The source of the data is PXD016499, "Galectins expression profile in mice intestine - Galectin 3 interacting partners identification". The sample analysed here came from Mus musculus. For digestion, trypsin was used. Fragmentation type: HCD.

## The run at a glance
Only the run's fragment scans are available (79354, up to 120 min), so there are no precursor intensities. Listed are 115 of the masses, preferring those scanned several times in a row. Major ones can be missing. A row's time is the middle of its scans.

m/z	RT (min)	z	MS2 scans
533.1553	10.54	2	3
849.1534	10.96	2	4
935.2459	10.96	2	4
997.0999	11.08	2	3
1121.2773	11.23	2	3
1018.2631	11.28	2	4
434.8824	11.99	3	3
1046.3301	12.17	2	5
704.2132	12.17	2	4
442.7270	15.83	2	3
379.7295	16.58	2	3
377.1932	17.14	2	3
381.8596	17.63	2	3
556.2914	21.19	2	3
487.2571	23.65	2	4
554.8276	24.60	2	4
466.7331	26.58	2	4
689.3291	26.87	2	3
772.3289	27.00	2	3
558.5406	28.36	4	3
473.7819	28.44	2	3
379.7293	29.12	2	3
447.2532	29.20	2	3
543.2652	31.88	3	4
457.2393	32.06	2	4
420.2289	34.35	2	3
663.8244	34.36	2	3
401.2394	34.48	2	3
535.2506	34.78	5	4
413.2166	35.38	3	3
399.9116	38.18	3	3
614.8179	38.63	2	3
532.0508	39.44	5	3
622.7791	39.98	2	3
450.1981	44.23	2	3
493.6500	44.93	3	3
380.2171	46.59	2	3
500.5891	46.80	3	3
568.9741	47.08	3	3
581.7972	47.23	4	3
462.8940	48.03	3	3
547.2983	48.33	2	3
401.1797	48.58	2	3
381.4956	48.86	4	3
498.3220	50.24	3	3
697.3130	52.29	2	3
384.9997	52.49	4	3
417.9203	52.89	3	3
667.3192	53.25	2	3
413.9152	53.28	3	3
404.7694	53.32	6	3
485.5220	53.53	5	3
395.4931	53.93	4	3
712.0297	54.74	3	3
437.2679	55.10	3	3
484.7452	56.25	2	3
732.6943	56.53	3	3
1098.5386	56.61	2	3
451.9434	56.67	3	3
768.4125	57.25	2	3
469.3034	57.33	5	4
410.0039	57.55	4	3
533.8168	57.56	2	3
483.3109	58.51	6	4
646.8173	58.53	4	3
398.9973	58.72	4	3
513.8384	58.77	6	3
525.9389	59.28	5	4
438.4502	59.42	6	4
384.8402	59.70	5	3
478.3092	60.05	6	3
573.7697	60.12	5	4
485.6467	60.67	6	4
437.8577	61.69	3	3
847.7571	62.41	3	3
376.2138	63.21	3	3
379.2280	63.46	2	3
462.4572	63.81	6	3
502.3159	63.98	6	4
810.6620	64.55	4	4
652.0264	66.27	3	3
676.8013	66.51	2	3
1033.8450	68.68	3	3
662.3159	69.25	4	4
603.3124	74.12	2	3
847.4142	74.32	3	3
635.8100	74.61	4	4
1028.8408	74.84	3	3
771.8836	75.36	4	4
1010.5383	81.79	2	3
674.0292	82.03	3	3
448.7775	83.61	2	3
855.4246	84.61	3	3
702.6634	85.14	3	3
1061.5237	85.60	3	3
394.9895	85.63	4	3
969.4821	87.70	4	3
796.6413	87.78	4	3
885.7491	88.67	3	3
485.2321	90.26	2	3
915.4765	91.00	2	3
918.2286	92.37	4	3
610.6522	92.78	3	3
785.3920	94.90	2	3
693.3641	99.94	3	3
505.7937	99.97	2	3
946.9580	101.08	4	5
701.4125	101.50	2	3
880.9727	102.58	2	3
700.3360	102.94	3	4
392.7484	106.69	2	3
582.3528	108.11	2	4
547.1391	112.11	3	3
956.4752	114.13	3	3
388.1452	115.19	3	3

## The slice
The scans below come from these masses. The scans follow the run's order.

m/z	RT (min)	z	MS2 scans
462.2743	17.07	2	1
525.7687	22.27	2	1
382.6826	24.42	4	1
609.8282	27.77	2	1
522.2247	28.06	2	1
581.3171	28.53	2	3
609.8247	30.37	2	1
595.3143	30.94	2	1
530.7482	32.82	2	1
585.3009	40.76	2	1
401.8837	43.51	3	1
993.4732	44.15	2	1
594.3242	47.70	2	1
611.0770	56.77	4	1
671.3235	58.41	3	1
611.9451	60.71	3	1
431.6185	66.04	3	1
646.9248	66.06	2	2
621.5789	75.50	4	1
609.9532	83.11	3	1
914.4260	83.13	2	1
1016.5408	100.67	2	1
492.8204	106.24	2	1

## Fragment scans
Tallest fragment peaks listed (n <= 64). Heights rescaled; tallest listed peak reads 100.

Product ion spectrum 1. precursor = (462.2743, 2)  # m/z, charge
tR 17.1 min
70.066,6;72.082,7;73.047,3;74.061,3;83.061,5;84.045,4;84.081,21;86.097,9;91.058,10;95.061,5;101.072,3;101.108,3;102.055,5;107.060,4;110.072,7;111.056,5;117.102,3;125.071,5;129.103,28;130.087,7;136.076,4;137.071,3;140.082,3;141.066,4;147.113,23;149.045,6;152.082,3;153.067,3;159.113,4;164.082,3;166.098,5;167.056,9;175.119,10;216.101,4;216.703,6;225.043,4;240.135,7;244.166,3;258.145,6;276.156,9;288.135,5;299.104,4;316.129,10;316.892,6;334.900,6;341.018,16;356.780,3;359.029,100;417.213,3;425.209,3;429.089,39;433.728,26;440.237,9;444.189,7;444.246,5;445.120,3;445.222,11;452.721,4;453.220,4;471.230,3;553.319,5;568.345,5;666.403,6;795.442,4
Labelled peaks: {"y1": 175.119, "y4": 440.237, "y5": 553.319, "y6": 666.403, "y7": 795.442, "b2": 258.145, "b2-18": 240.135, "a1": 101.108, "immonium E-18": 84.045, "immonium K-17": 84.081, "immonium L/I": 86.097, "immonium E": 102.055, "immonium H": 110.072}
Match: KELIGHAR
How sure: 90%
Alternatives: nothing close

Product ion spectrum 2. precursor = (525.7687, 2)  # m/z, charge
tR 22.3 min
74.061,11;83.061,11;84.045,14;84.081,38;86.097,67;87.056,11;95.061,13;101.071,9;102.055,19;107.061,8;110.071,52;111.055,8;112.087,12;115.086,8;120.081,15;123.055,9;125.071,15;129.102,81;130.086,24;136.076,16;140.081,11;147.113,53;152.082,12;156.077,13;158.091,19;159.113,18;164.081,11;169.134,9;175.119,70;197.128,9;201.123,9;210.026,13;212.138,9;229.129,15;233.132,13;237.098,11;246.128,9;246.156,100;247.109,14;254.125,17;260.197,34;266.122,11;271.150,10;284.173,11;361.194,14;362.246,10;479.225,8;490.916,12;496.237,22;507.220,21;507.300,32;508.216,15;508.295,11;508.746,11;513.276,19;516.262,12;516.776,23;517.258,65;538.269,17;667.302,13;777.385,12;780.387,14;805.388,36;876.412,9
Labelled peaks: {"y1": 175.119, "y2": 246.156, "y5": 667.302, "y6": 780.387, "b2": 271.150, "b4": 513.276, "b6": 805.388, "b7": 876.412, "y1-17": 158.091, "y2-17": 229.129, "b2-17": 254.125, "a1": 87.056, "a6": 777.385, "precursor-17(2+)": 517.258, "immonium E-18": 84.045, "immonium L/I": 86.097, "immonium E": 102.055, "immonium R-17": 112.087, "immonium Y": 136.076}
Match: NRLEYEAR
How sure: 99%
Alternatives: nothing close

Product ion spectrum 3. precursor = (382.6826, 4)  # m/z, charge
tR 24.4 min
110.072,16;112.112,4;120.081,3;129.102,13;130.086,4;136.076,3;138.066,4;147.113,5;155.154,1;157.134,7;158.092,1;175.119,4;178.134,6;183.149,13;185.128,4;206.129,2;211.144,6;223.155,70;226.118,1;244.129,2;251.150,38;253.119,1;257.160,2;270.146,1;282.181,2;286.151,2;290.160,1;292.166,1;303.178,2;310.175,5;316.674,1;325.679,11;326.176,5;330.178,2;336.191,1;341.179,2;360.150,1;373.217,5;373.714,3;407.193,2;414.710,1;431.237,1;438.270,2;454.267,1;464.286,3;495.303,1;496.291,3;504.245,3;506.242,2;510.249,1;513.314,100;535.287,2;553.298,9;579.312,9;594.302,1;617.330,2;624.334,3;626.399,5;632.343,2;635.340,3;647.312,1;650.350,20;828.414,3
Labelled peaks: {"y1": 175.119, "y3": 303.178, "y4": 431.237, "y5": 594.302, "y7": 828.414, "y7(2+)": 414.710, "y1-17": 158.092, "y3-17": 286.151, "immonium H": 110.072, "immonium F": 120.081, "immonium Y": 136.076}
Match: VSDFNHPHYQAGR
How sure: 85%
Alternatives: nothing close

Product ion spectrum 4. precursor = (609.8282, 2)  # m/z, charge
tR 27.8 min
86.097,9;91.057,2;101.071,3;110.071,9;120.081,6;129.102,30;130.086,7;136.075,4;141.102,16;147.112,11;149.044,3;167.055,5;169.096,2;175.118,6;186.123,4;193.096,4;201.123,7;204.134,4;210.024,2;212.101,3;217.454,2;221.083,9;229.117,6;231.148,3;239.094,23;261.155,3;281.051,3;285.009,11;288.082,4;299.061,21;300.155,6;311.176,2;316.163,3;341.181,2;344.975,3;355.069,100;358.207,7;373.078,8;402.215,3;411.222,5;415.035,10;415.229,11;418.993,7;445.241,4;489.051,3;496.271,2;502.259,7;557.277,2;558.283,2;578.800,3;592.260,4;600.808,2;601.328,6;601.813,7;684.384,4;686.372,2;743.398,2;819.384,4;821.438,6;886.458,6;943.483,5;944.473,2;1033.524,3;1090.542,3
Labelled peaks: {"y1": 147.112, "y2": 261.155, "y3": 358.207, "y4": 445.241, "y8": 886.458, "y9": 1033.524, "b1": 186.123, "y1-18": 129.102, "y1-17": 130.086, "y3-17": 341.181, "b2-17": 316.163, "immonium L/I": 86.097, "immonium Q": 101.071, "immonium F": 120.081}
Match: (cam)-KFAELQSPNK
How sure: 35%
Alternatives: nothing close

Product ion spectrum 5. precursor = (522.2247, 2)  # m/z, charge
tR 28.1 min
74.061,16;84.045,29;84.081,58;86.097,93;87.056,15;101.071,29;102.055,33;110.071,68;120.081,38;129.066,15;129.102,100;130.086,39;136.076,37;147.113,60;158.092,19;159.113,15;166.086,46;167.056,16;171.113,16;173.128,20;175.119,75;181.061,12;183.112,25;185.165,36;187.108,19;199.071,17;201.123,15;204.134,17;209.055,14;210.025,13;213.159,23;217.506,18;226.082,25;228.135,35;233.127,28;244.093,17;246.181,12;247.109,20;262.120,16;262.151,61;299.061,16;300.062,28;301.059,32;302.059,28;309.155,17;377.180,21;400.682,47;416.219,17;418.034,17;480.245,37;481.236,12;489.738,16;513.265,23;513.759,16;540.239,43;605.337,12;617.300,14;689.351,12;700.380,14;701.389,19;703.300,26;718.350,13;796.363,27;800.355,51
Labelled peaks: {"y1": 175.119, "y2": 262.151, "y3": 377.180, "y4": 540.239, "y5": 703.300, "y6": 800.355, "y6(2+)": 400.682, "b2": 244.093, "y1-17": 158.092, "b2-18": 226.082, "a1": 102.055, "immonium E-18": 84.045, "immonium N": 87.056, "immonium Y": 136.076}
Match: ENPYYDSR
How sure: 99%
Alternatives: nothing close

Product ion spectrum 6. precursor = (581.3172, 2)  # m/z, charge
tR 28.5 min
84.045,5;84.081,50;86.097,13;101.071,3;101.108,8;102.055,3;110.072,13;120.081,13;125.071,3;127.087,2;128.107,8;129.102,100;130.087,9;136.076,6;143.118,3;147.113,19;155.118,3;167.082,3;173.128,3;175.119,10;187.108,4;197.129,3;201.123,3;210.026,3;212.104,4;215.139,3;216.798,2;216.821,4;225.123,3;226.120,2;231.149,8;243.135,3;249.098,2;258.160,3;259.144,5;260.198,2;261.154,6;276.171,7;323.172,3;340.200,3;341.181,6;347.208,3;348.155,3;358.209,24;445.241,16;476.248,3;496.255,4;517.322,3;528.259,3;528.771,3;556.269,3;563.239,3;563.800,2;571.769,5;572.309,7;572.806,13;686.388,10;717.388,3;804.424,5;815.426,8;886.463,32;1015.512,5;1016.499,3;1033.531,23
Labelled peaks: {"y1": 147.113, "y2": 261.154, "y3": 358.209, "y4": 445.241, "y6": 686.388, "y7": 815.426, "y8": 886.463, "y9": 1033.531, "b2": 276.171, "b3": 347.208, "b4": 476.248, "b6": 717.388, "b7": 804.424, "b9": 1015.512, "y1-18": 129.102, "y1-17": 130.087, "y3-18": 340.200, "y3-17": 341.181, "y5-17": 556.269, "y9-17": 1016.499, "b2-18": 258.160, "b2-17": 259.144, "a1": 101.108, "precursor-18(2+)": 572.309, "precursor-17(2+)": 572.806, "int. PN": 212.104, "int. EL-28": 215.139, "int. EL-18": 225.123, "int. EL": 243.135, "int. FAE": 348.155, "immonium E-18": 84.045, "immonium K-17": 84.081, "immonium L/I": 86.097, "immonium Q": 101.071, "immonium E": 102.055, "immonium F": 120.081}
Match: KFAELQSPNK
How sure: 99%
Alternatives: nothing close

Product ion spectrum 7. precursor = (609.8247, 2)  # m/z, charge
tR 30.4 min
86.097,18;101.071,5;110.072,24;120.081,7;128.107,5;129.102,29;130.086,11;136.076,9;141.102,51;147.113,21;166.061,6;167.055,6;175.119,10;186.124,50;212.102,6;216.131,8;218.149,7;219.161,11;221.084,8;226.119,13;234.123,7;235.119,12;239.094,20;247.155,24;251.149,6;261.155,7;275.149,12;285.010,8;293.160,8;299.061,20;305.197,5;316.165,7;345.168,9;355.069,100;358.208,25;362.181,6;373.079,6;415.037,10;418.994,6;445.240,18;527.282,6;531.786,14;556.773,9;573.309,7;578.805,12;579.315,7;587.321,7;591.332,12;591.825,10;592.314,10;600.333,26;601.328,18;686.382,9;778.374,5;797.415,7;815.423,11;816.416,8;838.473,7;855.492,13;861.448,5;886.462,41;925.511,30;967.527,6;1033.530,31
Compared with scan 6, the neutral mass is about 57.02 Da heavier. Shared peaks include that scan's y1, y2, y3, y4, y6, y7, y8 and y9. Moved by the same mass: scan 6's b7 to 861.448.
Labelled peaks: {"y1": 147.113, "y2": 261.155, "y3": 358.208, "y4": 445.240, "y6": 686.382, "y7": 815.423, "y8": 886.462, "y9": 1033.530, "b1": 186.124, "b7": 861.448, "y1-18": 129.102, "y1-17": 130.086, "y7-18": 797.415, "b2-17": 316.165, "a2": 305.197, "immonium L/I": 86.097, "immonium Q": 101.071, "immonium F": 120.081}
Match: (cam)-KFAELQSPNK
How sure: 80%
Alternatives: K(cam)FAELQSPNK (10%)
The doubt is over which residue is modified.

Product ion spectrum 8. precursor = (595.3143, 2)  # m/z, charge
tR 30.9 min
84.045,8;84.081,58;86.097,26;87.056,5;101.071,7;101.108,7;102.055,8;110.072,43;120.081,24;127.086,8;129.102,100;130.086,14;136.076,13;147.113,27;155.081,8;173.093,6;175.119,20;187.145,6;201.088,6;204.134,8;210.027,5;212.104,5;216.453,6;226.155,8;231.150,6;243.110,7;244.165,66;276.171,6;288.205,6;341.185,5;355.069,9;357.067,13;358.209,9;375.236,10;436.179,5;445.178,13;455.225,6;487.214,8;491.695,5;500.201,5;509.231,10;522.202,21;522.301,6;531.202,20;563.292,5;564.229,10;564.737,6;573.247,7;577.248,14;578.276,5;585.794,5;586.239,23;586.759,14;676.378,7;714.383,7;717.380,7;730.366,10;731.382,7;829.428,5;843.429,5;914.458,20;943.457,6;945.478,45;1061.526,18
Compared with scan 6, the neutral mass is about 27.99 Da heavier. The peaks in common include scan 6's b2, y1 and y3. Shifted by that mass: scan 6's y6 to 714.383, y7 to 843.429, y8 to 914.458, y9 to 1061.526.
Labelled peaks: {"y1": 147.113, "y3": 358.209, "y6": 714.383, "y7": 843.429, "y8": 914.458, "y9": 1061.526, "b2": 276.171, "y1-18": 129.102, "y1-17": 130.086, "y3-17": 341.185, "y4-18": 455.225, "a1": 101.108, "immonium E-18": 84.045, "immonium K-17": 84.081, "immonium L/I": 86.097, "immonium N": 87.056, "immonium Q": 101.071, "immonium E": 102.055, "immonium F": 120.081}
Match: KFAELQS(fo)PNK
How sure: 85%
Alternatives: nothing close

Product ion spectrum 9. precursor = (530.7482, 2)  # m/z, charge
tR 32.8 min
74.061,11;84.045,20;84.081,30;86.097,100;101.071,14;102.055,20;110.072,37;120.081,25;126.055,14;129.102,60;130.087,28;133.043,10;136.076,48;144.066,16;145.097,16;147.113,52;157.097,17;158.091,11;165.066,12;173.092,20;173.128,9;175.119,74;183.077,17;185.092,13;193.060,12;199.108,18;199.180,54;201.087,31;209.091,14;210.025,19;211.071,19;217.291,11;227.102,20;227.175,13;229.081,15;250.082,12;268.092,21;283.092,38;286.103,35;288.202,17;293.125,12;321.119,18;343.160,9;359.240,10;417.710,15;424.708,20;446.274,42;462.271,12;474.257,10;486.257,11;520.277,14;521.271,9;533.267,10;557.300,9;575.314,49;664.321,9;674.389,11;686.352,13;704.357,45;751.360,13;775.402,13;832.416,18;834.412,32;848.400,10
Labelled peaks: {"y1": 175.119, "y2": 288.202, "y3": 359.240, "y4": 446.274, "y5": 575.314, "y6": 704.357, "y8": 832.416, "b2": 229.081, "b3": 286.103, "y1-17": 158.091, "y5-18": 557.300, "y6-18": 686.352, "b2-18": 211.071, "b3-18": 268.092, "a1": 144.066, "a2": 201.087, "immonium E-18": 84.045, "immonium L/I": 86.097, "immonium E": 102.055}
Match: (ac)-EGGAEESAIR
How sure: 80%
Alternatives: nothing close

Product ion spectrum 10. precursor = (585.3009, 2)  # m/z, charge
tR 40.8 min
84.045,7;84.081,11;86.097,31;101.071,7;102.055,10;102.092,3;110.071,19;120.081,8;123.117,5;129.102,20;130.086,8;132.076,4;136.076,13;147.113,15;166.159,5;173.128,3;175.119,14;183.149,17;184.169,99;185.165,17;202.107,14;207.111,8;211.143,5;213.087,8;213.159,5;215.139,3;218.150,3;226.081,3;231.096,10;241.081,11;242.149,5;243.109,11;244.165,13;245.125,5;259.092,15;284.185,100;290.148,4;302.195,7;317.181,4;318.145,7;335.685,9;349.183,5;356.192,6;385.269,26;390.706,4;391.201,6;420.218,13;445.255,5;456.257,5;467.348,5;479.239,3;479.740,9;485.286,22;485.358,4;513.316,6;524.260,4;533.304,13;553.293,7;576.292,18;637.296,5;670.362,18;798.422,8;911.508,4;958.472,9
Labelled peaks: {"y1": 175.119, "y3": 349.183, "y4": 420.218, "y5": 533.304, "y6": 670.362, "y6(2+)": 335.685, "y7": 798.422, "y8": 911.508, "y8(2+)": 456.257, "b2": 259.092, "b5": 637.296, "y2-17": 245.125, "y7-18(2+)": 390.706, "y7-17(2+)": 391.201, "b2-18": 241.081, "a1": 102.055, "a2": 231.096, "precursor-18(2+)": 576.292, "immonium E-18": 84.045, "immonium L/I": 86.097, "immonium Q": 101.071, "immonium H": 110.071}
Match: (ac)-SELQHLASSR
How sure: 80%
Alternatives: nothing close

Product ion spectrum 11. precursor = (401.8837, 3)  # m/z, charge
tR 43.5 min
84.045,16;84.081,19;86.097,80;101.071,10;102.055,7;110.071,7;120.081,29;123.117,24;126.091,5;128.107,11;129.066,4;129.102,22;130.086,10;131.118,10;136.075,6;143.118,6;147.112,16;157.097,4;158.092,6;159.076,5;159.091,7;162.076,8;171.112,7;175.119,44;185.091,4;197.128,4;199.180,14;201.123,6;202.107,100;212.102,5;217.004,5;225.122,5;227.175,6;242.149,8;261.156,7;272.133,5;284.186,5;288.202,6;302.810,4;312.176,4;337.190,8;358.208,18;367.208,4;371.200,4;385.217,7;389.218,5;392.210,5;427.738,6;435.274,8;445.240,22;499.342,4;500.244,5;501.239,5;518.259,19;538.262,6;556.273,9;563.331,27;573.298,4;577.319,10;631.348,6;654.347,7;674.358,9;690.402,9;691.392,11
Relative to scan 6, the neutral mass is about 42.01 Da heavier. The peaks in common include scan 6's y1, y2, y3 and y4. Moved by the same mass: scan 6's b3 to 389.218, b4 to 518.259.
Labelled peaks: {"y1": 147.112, "y2": 261.156, "y3": 358.208, "y4": 445.240, "y5": 573.298, "b1": 171.112, "b3": 389.218, "b4": 518.259, "b5": 631.348, "y1-18": 129.102, "y1-17": 130.086, "y5-17": 556.273, "b4-18": 500.244, "b4-17": 501.239, "b6-18(2+)": 371.200, "a1": 143.118, "immonium E-18": 84.045, "immonium K-17": 84.081, "immonium L/I": 86.097, "immonium Q": 101.071, "immonium E": 102.055, "immonium F": 120.081}
Match: (ac)-KFAELQSPNK
How sure: 85%
Alternatives: nothing close

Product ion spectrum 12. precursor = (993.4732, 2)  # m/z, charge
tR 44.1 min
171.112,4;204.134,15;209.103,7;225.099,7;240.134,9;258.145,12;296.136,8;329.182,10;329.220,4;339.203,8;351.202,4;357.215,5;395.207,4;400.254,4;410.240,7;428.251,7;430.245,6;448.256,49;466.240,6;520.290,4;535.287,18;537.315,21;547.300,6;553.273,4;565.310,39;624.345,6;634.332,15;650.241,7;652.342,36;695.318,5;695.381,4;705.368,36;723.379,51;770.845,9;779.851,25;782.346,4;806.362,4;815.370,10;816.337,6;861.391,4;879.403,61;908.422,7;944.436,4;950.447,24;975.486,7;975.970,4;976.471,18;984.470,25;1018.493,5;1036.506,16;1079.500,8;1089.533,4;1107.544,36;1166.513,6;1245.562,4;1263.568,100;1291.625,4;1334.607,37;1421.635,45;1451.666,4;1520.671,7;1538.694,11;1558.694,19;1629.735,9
Labelled peaks: {"y2": 204.134, "y3": 351.202, "y4": 448.256, "y5": 535.287, "y6": 695.318, "y7": 782.346, "y8": 879.403, "y9": 950.447, "y11": 1166.513, "y12": 1263.568, "y13": 1334.607, "y14": 1421.635, "y15": 1558.694, "y15(2+)": 779.851, "y16": 1629.735, "y16(2+)": 815.370, "y18(2+)": 908.422, "b2": 171.112, "b3": 258.145, "b4": 357.215, "b5": 428.251, "b6": 565.310, "b7": 652.342, "b8": 723.379, "b11": 1036.506, "b12": 1107.544, "b14": 1291.625, "b15": 1451.666, "b16": 1538.694, "y4-18": 430.245, "y8-18": 861.391, "y12-18": 1245.562, "y15-18(2+)": 770.845, "y16-18(2+)": 806.362, "b3-18": 240.134, "b4-18": 339.203, "b5-18": 410.240, "b6-18": 547.300, "b7-18": 634.332, "b8-18": 705.368, "b11-18": 1018.493, "b12-18": 1089.533, "b16-18": 1520.671, "a4": 329.220, "a5": 400.254, "a6": 537.315, "a7": 624.345, "a8": 695.381, "precursor-18(2+)": 984.470, "int. AH": 209.103, "int. HS": 225.099, "int. AHS": 296.136, "int. ASVA": 329.182}
Match: VASVAHSAPSEAPSC(cam)SPFGK
How sure: 99%
Alternatives: nothing close

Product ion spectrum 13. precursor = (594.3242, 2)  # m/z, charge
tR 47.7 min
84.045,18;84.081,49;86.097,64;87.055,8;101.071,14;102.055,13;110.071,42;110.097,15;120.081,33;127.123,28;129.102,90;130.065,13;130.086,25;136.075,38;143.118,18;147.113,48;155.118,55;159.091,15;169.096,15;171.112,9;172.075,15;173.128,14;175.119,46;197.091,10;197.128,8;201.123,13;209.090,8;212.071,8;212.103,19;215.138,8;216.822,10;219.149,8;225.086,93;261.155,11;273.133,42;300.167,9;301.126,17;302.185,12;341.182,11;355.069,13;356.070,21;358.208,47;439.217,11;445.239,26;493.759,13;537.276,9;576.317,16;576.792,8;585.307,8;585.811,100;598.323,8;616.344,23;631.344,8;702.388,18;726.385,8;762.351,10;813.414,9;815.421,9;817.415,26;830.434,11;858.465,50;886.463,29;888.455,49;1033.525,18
Compared with scan 6, this peptide measures about 26.01 Da heavier. The peaks in common include scan 6's y1, y2, y3, y4, y7, y8 and y9. Moved by the same mass: that scan's b2 to 302.185, b7 to 830.434.
Labelled peaks: {"y1": 147.113, "y2": 261.155, "y3": 358.208, "y4": 445.239, "y7": 815.421, "y8": 886.463, "y9": 1033.525, "b1": 155.118, "b2": 302.185, "b7": 830.434, "y1-18": 129.102, "y1-17": 130.086, "y3-17": 341.182, "b5-17": 598.323, "b6-17": 726.385, "b7-17": 813.414, "a1": 127.123, "precursor-17(2+)": 585.811, "immonium E-18": 84.045, "immonium K-17": 84.081, "immonium L/I": 86.097, "immonium N": 87.055, "immonium Q": 101.071, "immonium E": 102.055, "immonium F": 120.081}
Match: (+26)-KFAELQSPNK
How sure: 90%
Alternatives: nothing close

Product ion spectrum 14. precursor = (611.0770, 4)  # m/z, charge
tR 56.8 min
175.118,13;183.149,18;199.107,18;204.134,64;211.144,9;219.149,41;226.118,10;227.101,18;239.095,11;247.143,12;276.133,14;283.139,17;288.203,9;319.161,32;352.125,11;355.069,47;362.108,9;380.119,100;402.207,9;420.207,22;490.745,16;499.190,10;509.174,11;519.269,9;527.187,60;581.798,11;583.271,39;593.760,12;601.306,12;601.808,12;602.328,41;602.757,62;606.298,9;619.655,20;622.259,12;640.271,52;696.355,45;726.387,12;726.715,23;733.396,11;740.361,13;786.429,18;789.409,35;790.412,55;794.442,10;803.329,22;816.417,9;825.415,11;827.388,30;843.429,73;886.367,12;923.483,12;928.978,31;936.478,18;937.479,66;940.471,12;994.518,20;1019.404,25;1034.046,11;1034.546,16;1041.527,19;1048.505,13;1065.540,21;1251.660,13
Labelled peaks: {"y6": 740.361, "y7": 827.388, "y8": 940.471, "y9": 1041.527, "y11": 1251.660, "y16(2+)": 928.978, "y16(3+)": 619.655, "y18(2+)": 1034.046, "b2": 247.143, "a2": 219.149, "y18(2+) 13C": 1034.546}
Match: VFQPLPHENKPLTLSSYQTNK
How sure: 90%
Alternatives: nothing close

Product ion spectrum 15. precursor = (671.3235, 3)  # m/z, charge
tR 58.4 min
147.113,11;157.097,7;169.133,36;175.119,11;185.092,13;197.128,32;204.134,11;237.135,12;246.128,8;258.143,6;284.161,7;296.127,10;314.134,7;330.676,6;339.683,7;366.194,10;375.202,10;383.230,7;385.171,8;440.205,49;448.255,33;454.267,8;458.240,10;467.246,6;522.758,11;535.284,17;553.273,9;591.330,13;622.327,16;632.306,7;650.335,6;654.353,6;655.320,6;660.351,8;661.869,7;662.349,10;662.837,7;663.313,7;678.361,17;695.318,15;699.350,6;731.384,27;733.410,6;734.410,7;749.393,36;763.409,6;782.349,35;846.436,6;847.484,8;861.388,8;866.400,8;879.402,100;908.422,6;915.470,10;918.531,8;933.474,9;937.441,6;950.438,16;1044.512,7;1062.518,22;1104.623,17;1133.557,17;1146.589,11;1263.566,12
Against scan 12, this peptide measures about 26.02 Da heavier. Shared peaks include that scan's y4, y5, y6, y7, y8, y9, y12 and y18(2+). Moved by the same mass: that scan's b2 to 197.128, b3 to 284.161, b4 to 383.230, b5 to 454.267, b6 to 591.330.
Labelled peaks: {"y1": 147.113, "y2": 204.134, "y4": 448.255, "y5": 535.284, "y6": 695.318, "y7": 782.349, "y8": 879.402, "y8(2+)": 440.205, "y9": 950.438, "y12": 1263.566, "y18(2+)": 908.422, "b2": 197.128, "b3": 284.161, "b4": 383.230, "b5": 454.267, "b6": 591.330, "b7": 678.361, "b7(2+)": 339.683, "b8": 749.393, "b8(2+)": 375.202, "b9": 846.436, "b10": 933.474, "b10(2+)": 467.246, "b11": 1062.518, "b12": 1133.557, "y8-18": 861.388, "b7-18": 660.351, "b7-18(2+)": 330.676, "b8-18": 731.384, "b8-18(2+)": 366.194, "b10-18": 915.470, "b10-18(2+)": 458.240, "b11-18": 1044.512, "b11-18(2+)": 522.758, "a2": 169.133, "int. PS-28": 157.097, "int. PS": 185.092, "int. ASV": 258.143, "int. PSE-18": 296.127, "int. PSE": 314.134, "int. APSE": 385.171}
Match: (+26)-VASVAHSAPSEAPSC(cam)SPFGK
How sure: 85%
Alternatives: nothing close

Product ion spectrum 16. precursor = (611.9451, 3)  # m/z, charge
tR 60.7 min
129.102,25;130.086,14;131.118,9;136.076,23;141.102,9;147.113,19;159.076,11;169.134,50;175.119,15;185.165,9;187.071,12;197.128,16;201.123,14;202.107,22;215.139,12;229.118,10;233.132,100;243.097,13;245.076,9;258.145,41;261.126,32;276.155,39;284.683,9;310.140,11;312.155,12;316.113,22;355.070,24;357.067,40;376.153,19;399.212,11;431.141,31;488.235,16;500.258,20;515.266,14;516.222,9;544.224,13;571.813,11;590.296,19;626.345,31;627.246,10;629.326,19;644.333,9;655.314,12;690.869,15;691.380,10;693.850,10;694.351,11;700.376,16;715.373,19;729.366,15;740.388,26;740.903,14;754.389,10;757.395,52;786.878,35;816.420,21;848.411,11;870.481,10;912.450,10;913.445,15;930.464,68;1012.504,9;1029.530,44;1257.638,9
Labelled peaks: {"y1": 175.119, "y3": 399.212, "y4": 500.258, "y6": 700.376, "y7": 757.395, "y8": 870.481}
Match: IC(cam)DQW(diox)DNLGSLTHSR
How sure: 35%
Alternatives: nothing close

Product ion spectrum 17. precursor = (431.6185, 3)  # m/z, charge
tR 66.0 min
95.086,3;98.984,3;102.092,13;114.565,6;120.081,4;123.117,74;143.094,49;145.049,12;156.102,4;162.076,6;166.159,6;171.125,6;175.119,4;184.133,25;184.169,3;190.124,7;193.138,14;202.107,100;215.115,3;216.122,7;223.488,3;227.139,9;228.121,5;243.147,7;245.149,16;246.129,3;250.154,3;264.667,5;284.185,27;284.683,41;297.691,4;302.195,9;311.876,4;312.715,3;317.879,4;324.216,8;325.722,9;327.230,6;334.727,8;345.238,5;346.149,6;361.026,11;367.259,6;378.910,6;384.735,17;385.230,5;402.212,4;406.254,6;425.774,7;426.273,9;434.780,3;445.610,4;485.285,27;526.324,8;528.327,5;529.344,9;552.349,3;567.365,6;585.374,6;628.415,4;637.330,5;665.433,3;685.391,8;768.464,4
Labelled peaks: {"y1": 175.119, "y4": 529.344, "y5": 628.415, "b5": 552.349, "b6": 665.433, "b6-18(2+)": 324.216}
Match: KVVPQLVQILR
How sure: 85%
Alternatives: VKVPQLVQILR (5%)
The order of two neighbouring residues is in doubt.

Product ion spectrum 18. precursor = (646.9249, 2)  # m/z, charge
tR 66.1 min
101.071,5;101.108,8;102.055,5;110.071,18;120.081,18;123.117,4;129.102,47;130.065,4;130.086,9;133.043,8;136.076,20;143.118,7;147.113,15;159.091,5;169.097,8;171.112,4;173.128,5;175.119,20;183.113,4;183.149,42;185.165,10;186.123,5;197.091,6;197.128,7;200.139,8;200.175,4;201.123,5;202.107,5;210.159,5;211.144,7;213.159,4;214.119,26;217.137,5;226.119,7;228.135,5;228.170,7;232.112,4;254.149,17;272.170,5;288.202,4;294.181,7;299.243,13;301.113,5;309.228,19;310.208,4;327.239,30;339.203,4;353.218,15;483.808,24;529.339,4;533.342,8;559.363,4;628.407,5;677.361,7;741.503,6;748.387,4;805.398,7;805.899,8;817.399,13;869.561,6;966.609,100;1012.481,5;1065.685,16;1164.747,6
Labelled peaks: {"y1": 175.119, "y2": 288.202, "y5": 628.407, "y6": 741.503, "y7": 869.561, "y8": 966.609, "y8(2+)": 483.808, "y9": 1065.685, "y9(2+)": 533.342, "y10": 1164.747, "b2": 228.170, "b3": 327.239, "b2-18": 210.159, "b2-17": 211.144, "b3-18": 309.228, "a1": 101.108, "a2": 200.175, "a3": 299.243, "int. LV-28": 185.165, "int. VP": 197.128, "int. VQ-28": 200.139, "int. LV": 213.159, "int. PQ": 226.119, "int. VQ": 228.135, "int. PQL": 339.203, "immonium Q": 101.071}
Match: KVVPQLVQILR
How sure: 99%
Alternatives: nothing close

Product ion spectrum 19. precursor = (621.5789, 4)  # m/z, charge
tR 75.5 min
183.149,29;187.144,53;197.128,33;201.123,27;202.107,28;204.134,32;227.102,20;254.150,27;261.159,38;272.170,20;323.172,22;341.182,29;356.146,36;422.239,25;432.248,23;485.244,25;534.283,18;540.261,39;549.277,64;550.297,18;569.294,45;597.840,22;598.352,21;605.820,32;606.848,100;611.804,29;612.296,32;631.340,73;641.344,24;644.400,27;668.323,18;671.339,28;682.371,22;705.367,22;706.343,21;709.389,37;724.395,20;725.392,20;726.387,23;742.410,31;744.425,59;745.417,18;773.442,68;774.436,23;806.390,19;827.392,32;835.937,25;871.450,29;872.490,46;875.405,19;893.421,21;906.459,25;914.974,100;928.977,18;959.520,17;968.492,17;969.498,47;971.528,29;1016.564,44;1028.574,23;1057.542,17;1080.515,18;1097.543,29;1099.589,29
Labelled peaks: no ion series assigned
Match: unknown

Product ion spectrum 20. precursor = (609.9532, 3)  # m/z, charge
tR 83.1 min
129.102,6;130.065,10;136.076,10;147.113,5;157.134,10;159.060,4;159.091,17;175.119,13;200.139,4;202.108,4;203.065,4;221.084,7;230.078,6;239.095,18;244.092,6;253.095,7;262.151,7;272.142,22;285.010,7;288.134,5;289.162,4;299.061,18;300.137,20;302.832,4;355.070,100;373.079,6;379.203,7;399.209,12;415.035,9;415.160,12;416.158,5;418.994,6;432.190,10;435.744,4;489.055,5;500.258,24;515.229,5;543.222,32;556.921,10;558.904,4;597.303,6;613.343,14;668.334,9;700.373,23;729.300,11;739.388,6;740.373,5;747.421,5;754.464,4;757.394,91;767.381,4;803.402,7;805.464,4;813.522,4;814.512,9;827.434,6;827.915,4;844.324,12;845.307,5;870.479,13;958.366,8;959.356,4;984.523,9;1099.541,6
Labelled peaks: {"y1": 175.119, "y2": 262.151, "y3": 399.209, "y4": 500.258, "y5": 613.343, "y6": 700.373, "y7": 757.394, "y7(2+)": 379.203, "y8": 870.479, "y8(2+)": 435.744, "y9": 984.523, "y10": 1099.541, "b2": 300.137, "b3": 415.160, "b4": 543.222, "b5": 729.300, "b6": 844.324, "b7": 958.366, "y7-18": 739.388, "y7-17": 740.373, "a2": 272.142, "a4": 515.229, "int. DN": 230.078, "int. DQ": 244.092, "int. WDN": 416.158, "immonium W": 159.091}
Match: (+26)-IC(cam)DQWDNLGSLTHSR
How sure: 90%
Alternatives: nothing close

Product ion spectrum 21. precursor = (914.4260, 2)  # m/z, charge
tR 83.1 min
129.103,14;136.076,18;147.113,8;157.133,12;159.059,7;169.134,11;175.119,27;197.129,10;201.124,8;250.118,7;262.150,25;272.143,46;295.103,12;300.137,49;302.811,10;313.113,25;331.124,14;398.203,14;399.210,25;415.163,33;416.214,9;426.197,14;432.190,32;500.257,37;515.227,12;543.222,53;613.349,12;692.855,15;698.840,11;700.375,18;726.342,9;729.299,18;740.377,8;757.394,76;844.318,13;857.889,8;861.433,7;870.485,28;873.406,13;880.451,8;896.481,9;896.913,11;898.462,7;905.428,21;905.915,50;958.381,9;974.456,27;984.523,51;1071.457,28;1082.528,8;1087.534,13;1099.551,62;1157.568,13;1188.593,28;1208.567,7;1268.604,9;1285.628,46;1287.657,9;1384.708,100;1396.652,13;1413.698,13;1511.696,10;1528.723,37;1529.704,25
Same neutral mass as scan 20, at another charge and at about the same time. The peaks in common include that scan's y3, y4, y5, y6, y7, y8, y9 and y10.
Labelled peaks: {"y1": 175.119, "y2": 262.150, "y3": 399.210, "y4": 500.257, "y5": 613.349, "y6": 700.375, "y7": 757.394, "y8": 870.485, "y9": 984.523, "y10": 1099.551, "y11": 1285.628, "y12": 1413.698, "y13": 1528.723, "b2": 300.137, "b3": 415.163, "b4": 543.222, "b5": 729.299, "b6": 844.318, "b7": 958.381, "b8": 1071.457, "y7-17": 740.377, "y10-17": 1082.528, "y11-17": 1268.604, "y12-17": 1396.652, "y12-17(2+)": 698.840, "y13-17": 1511.696, "a2": 272.143, "a4": 515.227, "precursor-18(2+)": 905.428, "precursor-17(2+)": 905.915, "int. SL": 201.124}
Match: (+26)-IC(cam)DQWDNLGSLTHSR
How sure: 85%
Alternatives: nothing close

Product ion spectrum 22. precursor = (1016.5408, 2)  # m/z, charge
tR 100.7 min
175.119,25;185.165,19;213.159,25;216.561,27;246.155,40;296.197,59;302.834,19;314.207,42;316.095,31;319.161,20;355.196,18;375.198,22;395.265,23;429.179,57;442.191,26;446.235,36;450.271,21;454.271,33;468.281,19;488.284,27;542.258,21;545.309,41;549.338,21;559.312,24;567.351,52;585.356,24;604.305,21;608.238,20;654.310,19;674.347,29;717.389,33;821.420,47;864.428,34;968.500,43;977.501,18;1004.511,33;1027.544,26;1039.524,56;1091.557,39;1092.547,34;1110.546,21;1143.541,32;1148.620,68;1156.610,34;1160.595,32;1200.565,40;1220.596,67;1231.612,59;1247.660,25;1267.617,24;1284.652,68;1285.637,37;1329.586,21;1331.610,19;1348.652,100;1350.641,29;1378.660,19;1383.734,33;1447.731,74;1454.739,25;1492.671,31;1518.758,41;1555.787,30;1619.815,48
Labelled peaks: {"y1": 175.119, "y2": 246.155, "y3": 375.198, "y4": 446.235, "y5": 559.312, "y7": 717.389, "y8": 864.428, "y9": 977.501, "y10": 1091.557, "y11": 1220.596, "y12": 1348.652, "y13": 1447.731, "y14": 1518.758, "y15": 1619.815, "b2": 213.159, "b3": 314.207, "b6": 585.356, "y12-64": 1284.652, "y12-17": 1331.610, "b3-18": 296.197, "b4-18": 395.265, "b6-18": 567.351, "a2": 185.165}
Match: VLTVTAVQENLM(ox)SALAEAR
How sure: 99%
Alternatives: nothing close

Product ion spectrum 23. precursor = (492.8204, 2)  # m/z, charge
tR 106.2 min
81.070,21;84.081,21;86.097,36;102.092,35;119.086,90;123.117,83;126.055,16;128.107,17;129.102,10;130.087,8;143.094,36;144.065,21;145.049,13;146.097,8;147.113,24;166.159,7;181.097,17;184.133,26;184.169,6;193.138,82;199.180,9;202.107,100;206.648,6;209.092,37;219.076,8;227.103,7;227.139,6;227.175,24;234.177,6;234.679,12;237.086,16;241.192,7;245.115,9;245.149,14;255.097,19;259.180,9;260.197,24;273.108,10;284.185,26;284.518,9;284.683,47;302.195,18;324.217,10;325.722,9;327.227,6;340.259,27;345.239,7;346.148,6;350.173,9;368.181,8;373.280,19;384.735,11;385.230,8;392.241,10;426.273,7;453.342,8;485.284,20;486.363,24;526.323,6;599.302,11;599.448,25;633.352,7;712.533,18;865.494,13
Labelled peaks: {"y1": 147.113, "y2": 260.197, "y3": 373.280, "y4": 486.363, "y5": 599.448, "y6": 712.533, "b2": 273.108, "y1-18": 129.102, "y1-17": 130.087, "b2-18": 255.097, "b3-18": 368.181, "a1": 144.065, "a2": 245.115, "immonium K-17": 84.081, "immonium L/I": 86.097}
Match: (ac)-ETLLLLLK
How sure: 80%
Alternatives: nothing close

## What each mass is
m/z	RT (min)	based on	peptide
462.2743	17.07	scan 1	KELIGHAR
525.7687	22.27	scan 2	NRLEYEAR
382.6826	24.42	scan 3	VSDFNHPHYQAGR
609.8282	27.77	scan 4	(cam)-KFAELQSPNK (only a guess)
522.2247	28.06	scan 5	ENPYYDSR
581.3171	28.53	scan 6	KFAELQSPNK
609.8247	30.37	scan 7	(cam)-KFAELQSPNK (site uncertain)
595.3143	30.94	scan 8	KFAELQS(fo)PNK
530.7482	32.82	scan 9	(ac)-EGGAEESAIR (uncertain)
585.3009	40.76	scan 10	(ac)-SELQHLASSR (uncertain)
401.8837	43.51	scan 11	(ac)-KFAELQSPNK
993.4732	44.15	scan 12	VASVAHSAPSEAPSC(cam)SPFGK
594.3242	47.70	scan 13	(+26)-KFAELQSPNK
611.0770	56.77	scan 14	VFQPLPHENKPLTLSSYQTNK
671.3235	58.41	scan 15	(+26)-VASVAHSAPSEAPSC(cam)SPFGK
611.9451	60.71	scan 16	IC(cam)DQW(diox)DNLGSLTHSR (only a guess)
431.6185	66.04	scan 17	KVVPQLVQILR
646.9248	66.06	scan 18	KVVPQLVQILR
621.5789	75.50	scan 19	unlabelled
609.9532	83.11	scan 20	(+26)-IC(cam)DQWDNLGSLTHSR
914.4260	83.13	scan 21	(+26)-IC(cam)DQWDNLGSLTHSR
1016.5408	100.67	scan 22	VLTVTAVQENLM(ox)SALAEAR
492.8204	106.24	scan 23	(ac)-ETLLLLLK (uncertain)